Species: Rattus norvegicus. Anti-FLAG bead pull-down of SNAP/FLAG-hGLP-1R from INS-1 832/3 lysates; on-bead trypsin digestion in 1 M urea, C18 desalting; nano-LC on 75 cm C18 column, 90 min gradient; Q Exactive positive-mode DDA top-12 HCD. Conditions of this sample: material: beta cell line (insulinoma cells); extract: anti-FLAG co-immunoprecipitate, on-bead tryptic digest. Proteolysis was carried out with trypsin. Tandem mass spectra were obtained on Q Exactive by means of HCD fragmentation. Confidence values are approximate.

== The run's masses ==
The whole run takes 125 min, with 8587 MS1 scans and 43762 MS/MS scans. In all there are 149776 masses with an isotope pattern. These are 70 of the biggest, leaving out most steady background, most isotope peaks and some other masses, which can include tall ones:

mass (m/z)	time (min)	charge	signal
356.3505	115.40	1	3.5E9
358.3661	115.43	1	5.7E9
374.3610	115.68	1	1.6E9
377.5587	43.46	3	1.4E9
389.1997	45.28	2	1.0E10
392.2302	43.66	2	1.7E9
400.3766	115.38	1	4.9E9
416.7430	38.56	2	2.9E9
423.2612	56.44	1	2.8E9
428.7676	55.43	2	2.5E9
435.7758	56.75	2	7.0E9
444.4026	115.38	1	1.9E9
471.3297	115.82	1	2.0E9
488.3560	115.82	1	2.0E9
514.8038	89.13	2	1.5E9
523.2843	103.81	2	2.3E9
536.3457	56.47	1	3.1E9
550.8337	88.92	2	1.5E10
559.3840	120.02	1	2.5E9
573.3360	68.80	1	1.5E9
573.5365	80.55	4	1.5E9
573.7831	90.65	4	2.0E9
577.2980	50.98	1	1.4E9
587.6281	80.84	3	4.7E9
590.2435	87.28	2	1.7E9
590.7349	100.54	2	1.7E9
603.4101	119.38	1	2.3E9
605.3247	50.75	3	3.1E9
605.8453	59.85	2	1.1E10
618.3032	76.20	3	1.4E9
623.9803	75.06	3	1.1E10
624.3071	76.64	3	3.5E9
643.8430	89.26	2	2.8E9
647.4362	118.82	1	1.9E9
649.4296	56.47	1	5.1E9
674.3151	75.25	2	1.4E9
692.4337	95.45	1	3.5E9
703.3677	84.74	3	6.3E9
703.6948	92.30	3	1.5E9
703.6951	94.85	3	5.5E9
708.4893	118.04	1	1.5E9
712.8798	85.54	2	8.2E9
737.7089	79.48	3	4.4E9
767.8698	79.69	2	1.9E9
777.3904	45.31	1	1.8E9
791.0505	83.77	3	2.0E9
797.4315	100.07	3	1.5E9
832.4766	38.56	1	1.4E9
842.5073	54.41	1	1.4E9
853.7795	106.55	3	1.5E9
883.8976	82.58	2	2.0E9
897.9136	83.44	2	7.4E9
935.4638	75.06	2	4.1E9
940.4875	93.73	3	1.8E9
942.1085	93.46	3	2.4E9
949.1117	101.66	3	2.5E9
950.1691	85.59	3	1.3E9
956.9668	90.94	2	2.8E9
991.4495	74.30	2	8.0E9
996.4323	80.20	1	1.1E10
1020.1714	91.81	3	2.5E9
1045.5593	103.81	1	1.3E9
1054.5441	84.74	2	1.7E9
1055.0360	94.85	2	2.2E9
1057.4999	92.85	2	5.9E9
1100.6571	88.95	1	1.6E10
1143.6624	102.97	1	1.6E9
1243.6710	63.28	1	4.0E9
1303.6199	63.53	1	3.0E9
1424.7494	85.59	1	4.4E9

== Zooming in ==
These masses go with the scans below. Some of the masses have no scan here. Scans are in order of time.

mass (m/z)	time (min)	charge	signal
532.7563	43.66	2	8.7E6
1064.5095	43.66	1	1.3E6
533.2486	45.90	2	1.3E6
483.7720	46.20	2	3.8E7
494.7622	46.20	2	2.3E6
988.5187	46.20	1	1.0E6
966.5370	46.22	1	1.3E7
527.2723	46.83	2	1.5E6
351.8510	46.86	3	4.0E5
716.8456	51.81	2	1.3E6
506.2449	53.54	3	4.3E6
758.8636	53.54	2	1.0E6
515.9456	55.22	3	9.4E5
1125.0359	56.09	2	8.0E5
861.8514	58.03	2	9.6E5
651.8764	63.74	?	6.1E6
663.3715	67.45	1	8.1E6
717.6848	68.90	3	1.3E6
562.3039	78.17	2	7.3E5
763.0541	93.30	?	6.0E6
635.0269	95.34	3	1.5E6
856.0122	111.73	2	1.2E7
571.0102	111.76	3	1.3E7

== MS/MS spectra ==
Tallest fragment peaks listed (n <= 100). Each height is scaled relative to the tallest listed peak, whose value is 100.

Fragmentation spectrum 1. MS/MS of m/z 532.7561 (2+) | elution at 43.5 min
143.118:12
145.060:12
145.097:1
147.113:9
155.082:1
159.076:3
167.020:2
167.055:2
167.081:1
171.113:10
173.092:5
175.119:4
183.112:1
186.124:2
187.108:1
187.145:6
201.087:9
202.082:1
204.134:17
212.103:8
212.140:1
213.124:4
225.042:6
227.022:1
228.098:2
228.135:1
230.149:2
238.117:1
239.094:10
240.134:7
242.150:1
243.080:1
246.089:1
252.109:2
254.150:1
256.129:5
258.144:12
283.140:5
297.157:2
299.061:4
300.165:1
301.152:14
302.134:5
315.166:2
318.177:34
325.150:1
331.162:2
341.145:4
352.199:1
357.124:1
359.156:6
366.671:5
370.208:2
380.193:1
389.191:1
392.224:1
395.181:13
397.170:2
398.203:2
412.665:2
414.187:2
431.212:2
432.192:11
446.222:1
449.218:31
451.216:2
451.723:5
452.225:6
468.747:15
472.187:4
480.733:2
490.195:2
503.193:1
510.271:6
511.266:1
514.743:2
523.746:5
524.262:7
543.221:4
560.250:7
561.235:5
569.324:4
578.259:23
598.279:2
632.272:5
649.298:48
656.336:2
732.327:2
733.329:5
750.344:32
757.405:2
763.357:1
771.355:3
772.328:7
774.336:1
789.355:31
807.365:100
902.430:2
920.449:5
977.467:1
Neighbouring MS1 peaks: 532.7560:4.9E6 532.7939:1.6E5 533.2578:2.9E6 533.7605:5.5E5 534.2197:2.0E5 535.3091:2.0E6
Assigned peaks: 147.113 y1 +K; 204.134 y2 +G; 318.177 y3 +N; 449.218 y4 +M; 578.259 y5 +E; 649.298 y6 +A; 325.150 y6++; 750.344 y7 +T; 807.365 y8 +G; 920.449 y9 +L; 977.467 y10 +G; 145.060 b2 +SG; 258.144 b3 +L; 315.166 b4 +G; 186.124 y2-H2O; 187.108 y2-NH3; 300.165 y3-H2O; 301.152 y3-NH3; 432.192 y4-NH3; 560.250 y5-H2O; 561.235 y5-NH3; 632.272 y6-NH3; 732.327 y7-H2O; 366.671 y7-H2O++; 789.355 y8-H2O; 395.181 y8-H2O++; 451.723 y9-H2O++; 240.134 b3-H2O; 297.157 b4-H2O; 398.203 b5-H2O; 598.279 b7-H2O; 230.149 a3; 523.746 prec-H2O++; 143.118 internal-GL-CO; 145.097 internal-TA-CO; 155.082 internal-TA-H2O; 159.076 internal-GT; 171.113 internal-GL; 173.092 internal-TA; 201.087 internal-AE; 228.135 internal-GLG; 246.089 internal-MN; 302.134 internal-TAE; 359.156 internal-GTAE; 452.225 y9-H2O++ 13C
Peptide candidates:
- SGLGTAEMNGK | near certain, 99%

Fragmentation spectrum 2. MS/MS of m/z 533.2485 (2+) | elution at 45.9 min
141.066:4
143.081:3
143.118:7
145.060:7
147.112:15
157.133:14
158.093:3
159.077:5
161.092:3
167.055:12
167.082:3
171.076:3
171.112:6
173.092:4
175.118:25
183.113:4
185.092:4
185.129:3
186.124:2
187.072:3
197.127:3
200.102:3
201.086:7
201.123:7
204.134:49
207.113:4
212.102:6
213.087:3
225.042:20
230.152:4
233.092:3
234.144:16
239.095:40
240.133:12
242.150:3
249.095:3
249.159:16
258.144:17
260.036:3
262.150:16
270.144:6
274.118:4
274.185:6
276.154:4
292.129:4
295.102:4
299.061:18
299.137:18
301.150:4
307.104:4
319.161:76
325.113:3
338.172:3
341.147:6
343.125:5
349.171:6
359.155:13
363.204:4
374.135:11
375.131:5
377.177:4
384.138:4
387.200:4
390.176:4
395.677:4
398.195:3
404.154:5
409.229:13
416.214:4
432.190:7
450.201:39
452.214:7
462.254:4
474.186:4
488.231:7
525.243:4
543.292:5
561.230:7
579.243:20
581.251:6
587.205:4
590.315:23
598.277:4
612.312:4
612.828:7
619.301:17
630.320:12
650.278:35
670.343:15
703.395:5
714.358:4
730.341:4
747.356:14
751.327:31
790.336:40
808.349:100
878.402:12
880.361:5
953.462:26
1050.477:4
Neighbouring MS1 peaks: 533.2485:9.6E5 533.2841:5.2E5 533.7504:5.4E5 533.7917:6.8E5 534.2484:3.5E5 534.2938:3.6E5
Against scan 1, this peptide measures about 0.98 Da heavier. Recurring here: that scan's b2, b3, y1 and y2. Shifted by that mass: scan 1's y3 to 319.161, y4 to 450.201, y5 to 579.243, y6 to 650.278, y7 to 751.327.
Assigned peaks: 147.112 y1 +K; 204.134 y2 +G; 319.161 y3 +N(deam); 450.201 y4 +M; 579.243 y5 +E; 650.278 y6 +A; 751.327 y7 +T; 808.349 y8 +G; 145.060 b2 +SG; 258.144 b3 +L; 416.214 b5 +GT; 186.124 y2-H2O; 301.150 y3-H2O; 432.190 y4-H2O; 561.230 y5-H2O; 790.336 y8-H2O; 395.677 y8-H2O++; 452.214 y9-H2O++; 240.133 b3-H2O; 598.277 b7-H2O; 230.152 a3; 141.066 internal-GT-H2O; 143.118 internal-GL-CO; 159.077 internal-GT; 171.112 internal-GL; 173.092 internal-TA; 201.086 internal-AE; 359.155 internal-GTAE
Peptide candidates:
- SGLGTAEMN(deam)GK | near certain, 99%

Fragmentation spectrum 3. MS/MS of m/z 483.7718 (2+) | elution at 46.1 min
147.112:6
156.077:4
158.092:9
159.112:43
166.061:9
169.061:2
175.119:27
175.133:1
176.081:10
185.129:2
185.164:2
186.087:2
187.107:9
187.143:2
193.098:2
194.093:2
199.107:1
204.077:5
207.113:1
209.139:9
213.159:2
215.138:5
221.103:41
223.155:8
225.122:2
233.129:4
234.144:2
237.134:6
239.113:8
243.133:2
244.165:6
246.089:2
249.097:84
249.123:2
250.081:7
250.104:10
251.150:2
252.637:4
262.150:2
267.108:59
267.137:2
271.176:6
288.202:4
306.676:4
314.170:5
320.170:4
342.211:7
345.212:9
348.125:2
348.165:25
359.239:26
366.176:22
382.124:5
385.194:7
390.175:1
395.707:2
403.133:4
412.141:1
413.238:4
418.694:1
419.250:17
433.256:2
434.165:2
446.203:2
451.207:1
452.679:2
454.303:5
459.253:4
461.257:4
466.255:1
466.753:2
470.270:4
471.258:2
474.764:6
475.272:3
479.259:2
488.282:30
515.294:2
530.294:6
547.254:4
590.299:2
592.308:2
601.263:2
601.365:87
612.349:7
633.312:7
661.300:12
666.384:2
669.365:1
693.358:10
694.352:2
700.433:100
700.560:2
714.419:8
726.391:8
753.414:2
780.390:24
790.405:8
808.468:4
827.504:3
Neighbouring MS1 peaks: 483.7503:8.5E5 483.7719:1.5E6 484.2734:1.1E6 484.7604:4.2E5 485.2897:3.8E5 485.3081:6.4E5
Assigned peaks: 175.119 y1 +R; 288.202 y2 +L; 359.239 y3 +A; 488.282 y4 +E; 601.365 y5 +I; 700.433 y6 +V; 419.250 y7++ +H; 267.108 b2 +EH; 366.176 b3 +V; 479.259 b4 +I; 158.092 y1-NH3; 271.176 y2-NH3; 342.211 y3-NH3; 470.270 y4-H2O; 471.258 y4-NH3; 249.097 b2-H2O; 348.165 b3-H2O; 239.113 a2; 474.764 prec-H2O++; 185.129 internal-AL; 185.164 internal-VI-CO; 209.139 internal-HV-CO; 213.159 internal-VI; 215.138 internal-IE-CO; 225.122 internal-IE-H2O; 237.134 internal-HV; 243.133 internal-IE; 314.170 internal-IEA; 413.238 internal-VIEA
Peptide candidates:
- EHVIEALR | near certain, 99%

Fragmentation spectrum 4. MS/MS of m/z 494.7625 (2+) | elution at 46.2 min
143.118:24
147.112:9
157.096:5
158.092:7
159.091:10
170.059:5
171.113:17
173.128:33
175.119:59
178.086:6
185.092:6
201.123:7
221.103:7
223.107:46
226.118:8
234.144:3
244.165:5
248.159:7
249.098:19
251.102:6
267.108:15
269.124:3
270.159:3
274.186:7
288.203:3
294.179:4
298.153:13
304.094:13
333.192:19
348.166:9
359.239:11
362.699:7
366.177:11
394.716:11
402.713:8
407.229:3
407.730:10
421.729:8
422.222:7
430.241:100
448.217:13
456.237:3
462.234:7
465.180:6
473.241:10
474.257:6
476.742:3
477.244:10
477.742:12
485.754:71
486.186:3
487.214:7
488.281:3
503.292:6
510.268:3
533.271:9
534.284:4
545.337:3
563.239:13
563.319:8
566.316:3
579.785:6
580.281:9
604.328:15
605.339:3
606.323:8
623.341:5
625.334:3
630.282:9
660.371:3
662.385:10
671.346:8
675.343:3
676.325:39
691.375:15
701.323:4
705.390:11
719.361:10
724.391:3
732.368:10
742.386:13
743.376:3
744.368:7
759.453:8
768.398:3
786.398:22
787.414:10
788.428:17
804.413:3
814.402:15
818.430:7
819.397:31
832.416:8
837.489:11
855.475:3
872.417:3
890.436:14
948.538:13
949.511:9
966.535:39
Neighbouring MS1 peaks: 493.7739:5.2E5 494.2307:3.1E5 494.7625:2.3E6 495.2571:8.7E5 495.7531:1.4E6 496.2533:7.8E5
Against scan 3, the neutral mass is about 21.98 Da heavier. Recurring here: scan 3's b2, b3, y1, y2 and y3. Moved by the same mass, divided by the ion's charge: that scan's y4 to 510.268, y5 to 623.341, y7++ to 430.241.
Assigned peaks: 175.119 y1 +R; 288.203 y2 +L; 359.239 y3 +A; 510.268 y4 +E(na); 623.341 y5 +I; 430.241 y7++ +HV; 267.108 b2 +EH; 366.177 b3 +V; 630.282 b5 +IE(na); 701.323 b6 +A; 814.402 b7 +L; 158.092 y1-NH3; 605.339 y5-H2O; 606.323 y5-NH3; 705.390 y6-NH3; 421.729 y7-NH3++; 249.098 b2-H2O; 348.166 b3-H2O; 485.754 prec-H2O++
Peptide candidates:
- EHVIEALR + a sodium ion in place of a proton (+21.982 Da) (site open) | very likely, 90%

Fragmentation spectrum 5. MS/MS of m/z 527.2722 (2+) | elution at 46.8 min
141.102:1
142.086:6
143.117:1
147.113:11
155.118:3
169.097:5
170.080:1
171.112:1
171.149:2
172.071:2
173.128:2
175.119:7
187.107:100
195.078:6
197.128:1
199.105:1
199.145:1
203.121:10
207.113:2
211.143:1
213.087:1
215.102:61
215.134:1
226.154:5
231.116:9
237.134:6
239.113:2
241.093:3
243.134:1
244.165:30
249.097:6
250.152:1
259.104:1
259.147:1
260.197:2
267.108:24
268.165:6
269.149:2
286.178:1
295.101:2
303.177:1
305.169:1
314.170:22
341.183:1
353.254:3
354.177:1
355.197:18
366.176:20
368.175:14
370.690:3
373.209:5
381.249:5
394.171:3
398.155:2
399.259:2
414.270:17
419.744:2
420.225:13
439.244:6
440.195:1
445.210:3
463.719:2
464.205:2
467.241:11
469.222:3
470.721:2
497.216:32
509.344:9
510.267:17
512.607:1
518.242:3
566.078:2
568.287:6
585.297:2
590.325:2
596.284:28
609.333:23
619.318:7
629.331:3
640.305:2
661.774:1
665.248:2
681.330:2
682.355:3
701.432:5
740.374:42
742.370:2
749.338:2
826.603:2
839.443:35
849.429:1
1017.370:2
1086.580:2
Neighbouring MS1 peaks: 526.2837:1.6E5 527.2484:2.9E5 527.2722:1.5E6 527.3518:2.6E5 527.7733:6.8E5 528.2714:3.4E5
Assigned peaks: 147.113 y1 +K; 244.165 y2 +P; 373.209 y3 +E; 510.267 y4 +H; 609.333 y5 +V; 305.169 y5++; 740.374 y6 +M; 370.690 y6++; 839.443 y7 +V; 420.225 y7++; 215.102 b2 +DV; 314.170 b3 +V; 445.210 b4 +M; 681.330 b6 +VH; 226.154 y2-H2O; 355.197 y3-H2O; 187.107 a2; 286.178 a3; 171.149 internal-VV-CO; 199.145 internal-VV; 203.121 internal-VM-CO; 231.116 internal-VM; 237.134 internal-VH; 239.113 internal-HE-CO; 249.097 internal-HE-H2O; 267.108 internal-HE; 366.176 internal-VHE; 368.175 internal-MVH; 467.241 internal-VMVH; 497.216 internal-MVHE
Peptide candidates:
- DVVMVHEPK | near certain, 99%

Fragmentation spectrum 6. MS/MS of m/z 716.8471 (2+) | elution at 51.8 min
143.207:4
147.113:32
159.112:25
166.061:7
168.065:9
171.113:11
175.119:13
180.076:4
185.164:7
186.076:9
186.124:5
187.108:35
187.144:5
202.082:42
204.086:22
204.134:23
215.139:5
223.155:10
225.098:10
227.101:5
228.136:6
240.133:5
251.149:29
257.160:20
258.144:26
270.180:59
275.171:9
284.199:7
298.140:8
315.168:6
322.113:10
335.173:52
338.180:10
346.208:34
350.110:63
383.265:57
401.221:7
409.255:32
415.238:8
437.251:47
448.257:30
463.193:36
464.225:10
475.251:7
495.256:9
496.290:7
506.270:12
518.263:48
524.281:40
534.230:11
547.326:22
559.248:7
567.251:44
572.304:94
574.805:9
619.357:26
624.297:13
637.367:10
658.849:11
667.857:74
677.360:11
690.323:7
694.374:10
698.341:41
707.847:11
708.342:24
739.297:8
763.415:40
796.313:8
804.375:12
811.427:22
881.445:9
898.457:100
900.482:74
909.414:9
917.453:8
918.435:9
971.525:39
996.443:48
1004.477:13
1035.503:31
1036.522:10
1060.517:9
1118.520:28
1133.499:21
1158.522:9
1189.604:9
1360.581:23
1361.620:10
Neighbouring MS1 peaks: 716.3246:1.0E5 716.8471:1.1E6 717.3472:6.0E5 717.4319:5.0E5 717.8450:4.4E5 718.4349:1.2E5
Assigned peaks: 147.113 y1 +K; 275.171 y2 +Q; 346.208 y3 +A; 475.251 y4 +E; 572.304 y5 +P; 739.297 y6 +S(ph); 796.313 y7 +G; 909.414 y8 +L; 996.443 y9 +S; 1133.499 y10 +H; 567.251 y10++; 187.108 b2 +SV; 437.251 b4 +IH; 524.281 b5 +S; 637.367 b6 +L; 1158.522 b11; 257.160 y2-H2O; 258.144 y2-NH3; 698.341 y7-H3PO4; 811.427 y8-H3PO4; 898.457 y9-H3PO4; 518.263 y10-H3PO4++; 574.805 y11-H3PO4++; 506.270 b5-H2O; 619.357 b6-H2O; 763.415 b8-H3PO4; 495.256 b10-H3PO4++; 159.112 a2; 409.255 a4; 496.290 a5; 667.857 prec-H3PO4++; 707.847 prec-H2O++; 171.113 internal-LG; 223.155 internal-IH-CO; 225.098 internal-HS; 227.101 internal-PE; 251.149 internal-IH; 298.140 internal-PEA; 338.180 internal-IHS
Peptide candidates:
- SVIHSLGS(ph)PEAQK | near certain, 99%

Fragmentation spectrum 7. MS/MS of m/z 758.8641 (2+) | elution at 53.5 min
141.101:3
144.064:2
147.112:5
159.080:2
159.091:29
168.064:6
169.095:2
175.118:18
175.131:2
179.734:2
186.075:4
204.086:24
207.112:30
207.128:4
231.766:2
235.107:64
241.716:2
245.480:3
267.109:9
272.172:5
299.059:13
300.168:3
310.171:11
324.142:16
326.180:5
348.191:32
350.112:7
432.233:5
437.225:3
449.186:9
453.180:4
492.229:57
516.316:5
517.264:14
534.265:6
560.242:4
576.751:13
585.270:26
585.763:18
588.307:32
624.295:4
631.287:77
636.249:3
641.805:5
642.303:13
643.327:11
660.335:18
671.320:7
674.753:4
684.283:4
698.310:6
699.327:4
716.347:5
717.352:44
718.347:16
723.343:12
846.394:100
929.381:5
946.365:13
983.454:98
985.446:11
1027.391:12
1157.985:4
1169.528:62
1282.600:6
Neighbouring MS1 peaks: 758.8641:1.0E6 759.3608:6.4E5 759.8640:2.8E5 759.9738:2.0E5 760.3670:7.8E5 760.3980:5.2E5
Assigned peaks: 175.118 y1 +R; 517.264 y5; 588.307 y6 +A; 717.352 y7 +E; 846.394 y8 +E; 983.454 y9 +H; 492.229 y9++; 1169.528 y10 +W; 585.270 y10++; 1282.600 y11 +L; 641.805 y11++; 723.343 y12++ +Y; 235.107 b2 +AY; 348.191 b3 +L; 534.265 b4 +W; 671.320 b5 +H; 326.180 y3-NH3; 576.751 y10-NH3++; 207.112 a2; 141.101 internal-PA-CO; 169.095 internal-PA; 267.109 internal-HE; 272.172 internal-LW-CO; 300.168 internal-LW; 324.142 internal-WH; 437.225 internal-LWH; 159.091 imm W
Peptide candidates:
- AYLWHEEASSPAR | near certain, 99%

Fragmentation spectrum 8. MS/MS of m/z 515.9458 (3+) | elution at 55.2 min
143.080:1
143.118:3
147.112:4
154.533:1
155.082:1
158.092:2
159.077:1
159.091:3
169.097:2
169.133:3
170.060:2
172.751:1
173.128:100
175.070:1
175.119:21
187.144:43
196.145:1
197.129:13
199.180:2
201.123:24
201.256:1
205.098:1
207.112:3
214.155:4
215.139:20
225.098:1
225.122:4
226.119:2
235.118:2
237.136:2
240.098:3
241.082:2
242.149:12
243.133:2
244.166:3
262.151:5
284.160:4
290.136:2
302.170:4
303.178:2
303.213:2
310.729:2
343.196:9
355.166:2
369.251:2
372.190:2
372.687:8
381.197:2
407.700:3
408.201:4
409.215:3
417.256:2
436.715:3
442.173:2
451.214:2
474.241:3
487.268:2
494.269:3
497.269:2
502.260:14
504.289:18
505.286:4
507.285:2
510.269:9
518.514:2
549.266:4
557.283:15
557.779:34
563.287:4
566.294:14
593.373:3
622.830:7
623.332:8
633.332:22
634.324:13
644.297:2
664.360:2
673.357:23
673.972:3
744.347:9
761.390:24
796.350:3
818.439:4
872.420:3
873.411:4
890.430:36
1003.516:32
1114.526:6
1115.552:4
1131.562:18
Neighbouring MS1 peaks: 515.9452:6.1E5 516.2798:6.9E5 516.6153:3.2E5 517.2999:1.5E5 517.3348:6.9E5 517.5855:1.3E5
Assigned peaks: 175.119 y1 +R; 303.213 y2 +K; 417.256 y3 +N; 504.289 y4 +S; 633.332 y5 +E; 761.390 y6 +Q; 381.197 y6++; 890.430 y7 +E; 1003.516 y8 +L; 502.260 y8++; 1131.562 y9 +Q; 566.294 y9++; 622.830 y10++ +L; 673.357 y11++ +T; 201.123 b2 +SL; 302.170 b3 +T; 158.092 y1-NH3; 487.268 y4-NH3; 372.190 y6-H2O++; 372.687 y6-NH3++; 872.420 y7-H2O; 873.411 y7-NH3; 436.715 y7-H2O++; 557.283 y9-H2O++; 557.779 y9-NH3++; 664.360 y11-H2O++; 284.160 b3-H2O; 173.128 a2; 510.269 prec-NH3+++; 187.144 internal-LT-CO; 197.129 internal-LT-H2O; 214.155 internal-LQ-CO; 215.139 internal-LT; 225.122 internal-LE-H2O; 242.149 internal-LQ; 243.133 internal-LE; 343.196 internal-TLQ; 623.332 y10++ 13C
Peptide candidates:
- SLTLQLEQESNKR | near certain, 99%

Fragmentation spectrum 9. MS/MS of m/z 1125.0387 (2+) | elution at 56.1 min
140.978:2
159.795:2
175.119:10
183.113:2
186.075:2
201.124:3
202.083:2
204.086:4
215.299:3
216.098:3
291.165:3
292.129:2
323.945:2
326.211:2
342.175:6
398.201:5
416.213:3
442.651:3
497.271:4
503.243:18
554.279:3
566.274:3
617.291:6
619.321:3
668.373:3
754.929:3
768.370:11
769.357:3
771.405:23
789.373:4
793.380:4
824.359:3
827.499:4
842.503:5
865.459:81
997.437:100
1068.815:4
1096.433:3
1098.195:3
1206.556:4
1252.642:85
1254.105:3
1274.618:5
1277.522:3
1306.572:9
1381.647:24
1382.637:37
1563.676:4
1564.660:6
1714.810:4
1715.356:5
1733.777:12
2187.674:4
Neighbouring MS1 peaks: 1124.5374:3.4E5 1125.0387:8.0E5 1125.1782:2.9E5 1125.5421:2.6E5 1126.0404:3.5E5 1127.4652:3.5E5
Assigned peaks: 291.165 y3 +GSK; 503.243 y5 +PD; 617.291 y6 +N; 789.373 y8 +AT; 1306.572 y13; 1563.676 y15 +EQ; 1733.777 y17 +GI; 201.124 b2 +VT; 416.213 b4 +NT; 183.113 b2-H2O; 398.201 b4-H2O; 497.271 b5-H2O
Peptide candidates:
- VTNTVGIEQTGETEATNPDGSK as its M+1 isotope | very likely, 90%

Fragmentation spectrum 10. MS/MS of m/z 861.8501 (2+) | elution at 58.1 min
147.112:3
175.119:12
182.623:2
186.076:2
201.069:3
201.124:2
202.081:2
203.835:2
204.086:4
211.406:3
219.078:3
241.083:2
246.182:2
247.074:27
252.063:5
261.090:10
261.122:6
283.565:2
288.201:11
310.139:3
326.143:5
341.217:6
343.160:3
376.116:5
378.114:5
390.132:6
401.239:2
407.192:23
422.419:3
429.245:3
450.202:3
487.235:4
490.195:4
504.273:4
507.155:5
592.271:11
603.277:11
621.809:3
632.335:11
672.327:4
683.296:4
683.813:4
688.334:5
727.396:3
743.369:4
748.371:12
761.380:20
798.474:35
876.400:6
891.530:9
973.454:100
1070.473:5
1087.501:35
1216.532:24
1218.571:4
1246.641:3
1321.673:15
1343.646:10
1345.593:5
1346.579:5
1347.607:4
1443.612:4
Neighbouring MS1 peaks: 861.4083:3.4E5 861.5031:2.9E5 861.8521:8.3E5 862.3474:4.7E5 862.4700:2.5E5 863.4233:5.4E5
Assigned peaks: 175.119 y1 +R; 288.201 y2 +I; 504.273 y4 +SE; 632.335 y5 +Q; 761.380 y6 +E; 876.400 y7 +D; 973.454 y8 +P; 487.235 y8++; 1087.501 y9 +N; 1216.532 y10 +E; 1345.593 y11 +E; 247.074 b2 +MD; 378.114 b3 +M; 507.155 b4 +E; 743.369 y6-H2O; 1070.473 y9-NH3; 219.078 a2; 261.090 internal-ME; 376.116 internal-DME; 390.132 internal-MEE
Peptide candidates:
- MDMEENPDEQSEIR | near certain, 99%

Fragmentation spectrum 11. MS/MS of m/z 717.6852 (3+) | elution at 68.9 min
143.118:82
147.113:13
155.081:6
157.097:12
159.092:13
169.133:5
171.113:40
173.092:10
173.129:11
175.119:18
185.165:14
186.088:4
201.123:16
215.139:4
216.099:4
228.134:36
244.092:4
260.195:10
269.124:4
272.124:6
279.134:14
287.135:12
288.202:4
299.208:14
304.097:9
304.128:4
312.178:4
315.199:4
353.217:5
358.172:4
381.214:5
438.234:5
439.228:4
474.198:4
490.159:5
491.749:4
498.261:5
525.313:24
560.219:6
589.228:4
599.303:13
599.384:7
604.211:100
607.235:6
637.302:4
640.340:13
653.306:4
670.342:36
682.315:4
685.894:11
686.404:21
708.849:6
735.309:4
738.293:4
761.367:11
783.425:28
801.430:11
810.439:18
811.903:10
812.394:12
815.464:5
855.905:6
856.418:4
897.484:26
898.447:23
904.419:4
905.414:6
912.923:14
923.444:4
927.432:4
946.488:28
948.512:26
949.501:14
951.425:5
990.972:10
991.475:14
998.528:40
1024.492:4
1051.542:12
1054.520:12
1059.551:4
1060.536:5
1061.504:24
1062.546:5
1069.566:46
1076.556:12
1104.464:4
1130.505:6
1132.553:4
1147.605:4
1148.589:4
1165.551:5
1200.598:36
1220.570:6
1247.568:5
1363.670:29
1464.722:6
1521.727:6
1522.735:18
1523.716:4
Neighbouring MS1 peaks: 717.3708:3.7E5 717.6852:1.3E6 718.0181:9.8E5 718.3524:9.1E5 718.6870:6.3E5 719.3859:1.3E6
Assigned peaks: 147.113 y1 +K; 260.195 y2 +L; 525.313 y4 +HQ; 640.340 y5 +D; 810.439 y7 +GL; 897.484 y8 +S; 998.528 y9 +T; 1069.566 y10 +A; 1200.598 y11 +M; 1363.670 y12 +Y; 1464.722 y13 +T; 1521.727 y14 +G; 761.367 y14++; 811.903 y15++ +T; 912.923 y17++ +DS; 990.972 y19++ +GV; 171.113 b2 +AV; 228.134 b3 +G; 951.425 b10; 1051.542 y10-H2O; 904.419 y17-NH3++; 143.118 a2; 923.444 a10; 272.124 internal-GVD; 991.475 y19++ 13C
Peptide candidates:
- AVGVDSTGTYMATSGLDHQLK | near certain, 99%
Looks chimeric with: MGDADYLATWHR (2+), giving 175.119 y1; 304.097 b3; 312.178 y2; 490.159 b5; 599.303 y4; 670.342 y5; 783.425 y6; 946.488 y7; 1132.553 y9

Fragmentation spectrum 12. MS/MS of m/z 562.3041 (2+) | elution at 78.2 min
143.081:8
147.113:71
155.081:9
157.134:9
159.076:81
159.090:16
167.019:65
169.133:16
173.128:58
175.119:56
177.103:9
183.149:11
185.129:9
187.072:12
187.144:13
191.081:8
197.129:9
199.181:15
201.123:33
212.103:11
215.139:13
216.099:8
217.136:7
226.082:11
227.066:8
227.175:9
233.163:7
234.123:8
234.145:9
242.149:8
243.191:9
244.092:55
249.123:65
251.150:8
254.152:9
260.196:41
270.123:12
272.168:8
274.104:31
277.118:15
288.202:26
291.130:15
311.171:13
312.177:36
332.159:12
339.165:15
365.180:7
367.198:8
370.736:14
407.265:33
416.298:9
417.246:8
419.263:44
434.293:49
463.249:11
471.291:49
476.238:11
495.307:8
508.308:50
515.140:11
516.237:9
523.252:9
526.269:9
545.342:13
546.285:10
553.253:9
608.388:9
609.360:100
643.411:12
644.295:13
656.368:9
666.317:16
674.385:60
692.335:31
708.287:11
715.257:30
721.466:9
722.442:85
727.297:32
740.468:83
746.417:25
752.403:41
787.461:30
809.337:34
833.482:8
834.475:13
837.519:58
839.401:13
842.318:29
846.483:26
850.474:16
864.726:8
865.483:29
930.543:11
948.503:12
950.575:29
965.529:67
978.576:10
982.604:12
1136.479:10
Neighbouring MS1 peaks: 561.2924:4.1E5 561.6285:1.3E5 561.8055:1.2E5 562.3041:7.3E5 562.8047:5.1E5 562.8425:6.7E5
Assigned peaks: 147.113 y1 +K; 260.196 y2 +L; 407.265 y3 +F; 508.308 y4 +T; 609.360 y5 +T; 722.442 y6 +L; 965.529 y8 +DQ; 159.076 b2 +SA; 274.104 b3 +D; 833.482 y7-NH3; 948.503 y8-NH3
Peptide candidates:
- SADQLTTFLK | near certain, 99%

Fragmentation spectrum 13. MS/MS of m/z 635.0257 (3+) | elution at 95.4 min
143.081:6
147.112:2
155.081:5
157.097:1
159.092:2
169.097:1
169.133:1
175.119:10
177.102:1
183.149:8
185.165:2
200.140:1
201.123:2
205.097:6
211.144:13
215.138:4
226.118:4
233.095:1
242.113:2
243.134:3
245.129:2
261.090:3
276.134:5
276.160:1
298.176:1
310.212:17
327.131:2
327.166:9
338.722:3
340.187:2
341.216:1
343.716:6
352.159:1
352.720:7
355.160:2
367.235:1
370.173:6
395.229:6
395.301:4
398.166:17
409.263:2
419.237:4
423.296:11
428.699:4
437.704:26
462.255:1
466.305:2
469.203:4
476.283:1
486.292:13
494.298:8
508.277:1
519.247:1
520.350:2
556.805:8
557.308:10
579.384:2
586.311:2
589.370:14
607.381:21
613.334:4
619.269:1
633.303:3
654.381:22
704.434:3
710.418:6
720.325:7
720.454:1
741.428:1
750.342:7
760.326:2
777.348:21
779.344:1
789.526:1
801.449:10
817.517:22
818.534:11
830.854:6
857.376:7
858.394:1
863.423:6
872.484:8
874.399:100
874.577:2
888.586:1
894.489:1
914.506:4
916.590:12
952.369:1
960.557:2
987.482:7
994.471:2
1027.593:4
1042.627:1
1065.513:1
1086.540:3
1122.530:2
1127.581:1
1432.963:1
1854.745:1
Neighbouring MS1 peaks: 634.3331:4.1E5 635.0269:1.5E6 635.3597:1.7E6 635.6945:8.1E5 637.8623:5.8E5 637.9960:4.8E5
Assigned peaks: 175.119 y1 +R; 519.247 y4 +SQE; 720.325 y6 +SN; 777.348 y7 +G; 874.399 y8 +P; 437.704 y8++; 987.482 y9 +I; 211.144 b2 +PL; 310.212 b3 +V; 423.296 b4 +L; 520.350 b5 +P; 607.381 b6 +S; 704.434 b7 +P; 817.517 b8 +L; 916.590 b9 +V; 760.326 y7-NH3; 857.376 y8-NH3; 428.699 y8-H2O++; 589.370 b6-H2O; 183.149 a2; 395.301 a4; 579.384 a6; 789.526 a8; 888.586 a9; 155.081 internal-PG; 242.113 internal-PGS; 298.176 internal-LPS; 367.235 internal-VIPG; 395.229 internal-LPSP; 494.298 internal-PSPLV
Peptide candidates:
- PLVLPSPLVIPGSNSQER | near certain, 99%

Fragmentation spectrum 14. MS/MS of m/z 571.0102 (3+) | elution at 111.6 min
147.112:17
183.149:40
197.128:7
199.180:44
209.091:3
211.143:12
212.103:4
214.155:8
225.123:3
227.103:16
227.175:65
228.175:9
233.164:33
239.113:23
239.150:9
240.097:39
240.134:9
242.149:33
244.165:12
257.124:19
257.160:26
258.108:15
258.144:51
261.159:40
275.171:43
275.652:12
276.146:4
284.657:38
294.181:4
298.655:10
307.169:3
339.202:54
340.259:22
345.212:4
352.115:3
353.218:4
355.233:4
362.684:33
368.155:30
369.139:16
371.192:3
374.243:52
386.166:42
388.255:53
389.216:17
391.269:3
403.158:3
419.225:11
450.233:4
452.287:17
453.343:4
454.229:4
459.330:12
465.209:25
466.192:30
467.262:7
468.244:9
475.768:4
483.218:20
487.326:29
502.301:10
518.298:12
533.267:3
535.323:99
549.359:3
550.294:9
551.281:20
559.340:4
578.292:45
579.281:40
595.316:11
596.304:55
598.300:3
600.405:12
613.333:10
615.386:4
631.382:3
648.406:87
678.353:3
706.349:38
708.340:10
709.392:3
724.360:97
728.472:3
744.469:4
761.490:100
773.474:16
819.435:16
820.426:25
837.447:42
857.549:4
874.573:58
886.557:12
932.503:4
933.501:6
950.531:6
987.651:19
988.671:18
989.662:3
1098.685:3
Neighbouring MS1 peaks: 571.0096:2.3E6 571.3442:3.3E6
Assigned peaks: 147.112 y1 +K; 275.171 y2 +Q; 388.255 y3 +L; 535.323 y4 +F; 648.406 y5 +I; 761.490 y6 +L; 874.573 y7 +L; 987.651 y8 +I; 257.124 b2 +QQ; 386.166 b3 +E; 483.218 b4 +P; 596.304 b5 +I; 724.360 b6 +Q; 837.447 b7 +I; 950.531 b8 +L; 257.160 y2-H2O; 258.144 y2-NH3; 518.298 y4-NH3; 631.382 y5-NH3; 744.469 y6-NH3; 857.549 y7-NH3; 1098.685 y9-NH3; 239.113 b2-H2O; 240.097 b2-NH3; 368.155 b3-H2O; 369.139 b3-NH3; 465.209 b4-H2O; 466.192 b4-NH3; 578.292 b5-H2O; 579.281 b5-NH3; 706.349 b6-H2O; 819.435 b7-H2O; 820.426 b7-NH3; 933.501 b8-NH3; 183.149 internal-PI-CO; 199.180 internal-IL-CO; 209.091 internal-EP-H2O; 211.143 internal-PI; 214.155 internal-IQ-CO; 227.103 internal-EP; 227.175 internal-IL; 233.164 internal-IF-CO; 242.149 internal-IQ; 258.108 internal-QE; 261.159 internal-IF; 339.202 internal-PIQ; 340.259 internal-ILL; 355.233 internal-IQI; 374.243 internal-LIF; 389.216 internal-FLQ; 452.287 internal-PIQI; 453.343 internal-ILLI; 468.244 internal-QEPI; 487.326 internal-LLIF; 502.301 internal-IFLQ
Peptide candidates:
- QQEPIQILLIFLQK | near certain, 99%

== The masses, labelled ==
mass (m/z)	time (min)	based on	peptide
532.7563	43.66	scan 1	SGLGTAEMNGK
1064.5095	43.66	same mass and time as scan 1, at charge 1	SGLGTAEMNGK
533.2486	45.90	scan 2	SGLGTAEMN(deam)GK
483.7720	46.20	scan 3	EHVIEALR
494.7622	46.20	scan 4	EHVIEALR and a sodium ion in place of a proton (+21.982 Da), position not fixed by the fragments
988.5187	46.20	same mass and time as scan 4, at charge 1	EHVIEALR, carrying a sodium ion in place of a proton (+21.982 Da) at an undetermined site
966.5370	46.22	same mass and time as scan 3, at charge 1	EHVIEALR
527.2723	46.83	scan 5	DVVMVHEPK
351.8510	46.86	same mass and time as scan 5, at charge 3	DVVMVHEPK
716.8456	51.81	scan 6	SVIHSLGS(ph)PEAQK
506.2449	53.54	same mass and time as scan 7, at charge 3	AYLWHEEASSPAR
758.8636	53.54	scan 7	AYLWHEEASSPAR
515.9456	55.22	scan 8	SLTLQLEQESNKR
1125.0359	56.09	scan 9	VTNTVGIEQTGETEATNPDGSK as its M+1 isotope
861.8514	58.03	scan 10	MDMEENPDEQSEIR
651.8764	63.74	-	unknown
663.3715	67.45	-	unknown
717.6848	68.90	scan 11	AVGVDSTGTYMATSGLDHQLK
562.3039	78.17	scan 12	SADQLTTFLK
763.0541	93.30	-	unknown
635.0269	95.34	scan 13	PLVLPSPLVIPGSNSQER
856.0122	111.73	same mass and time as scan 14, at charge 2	QQEPIQILLIFLQK
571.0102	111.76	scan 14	QQEPIQILLIFLQK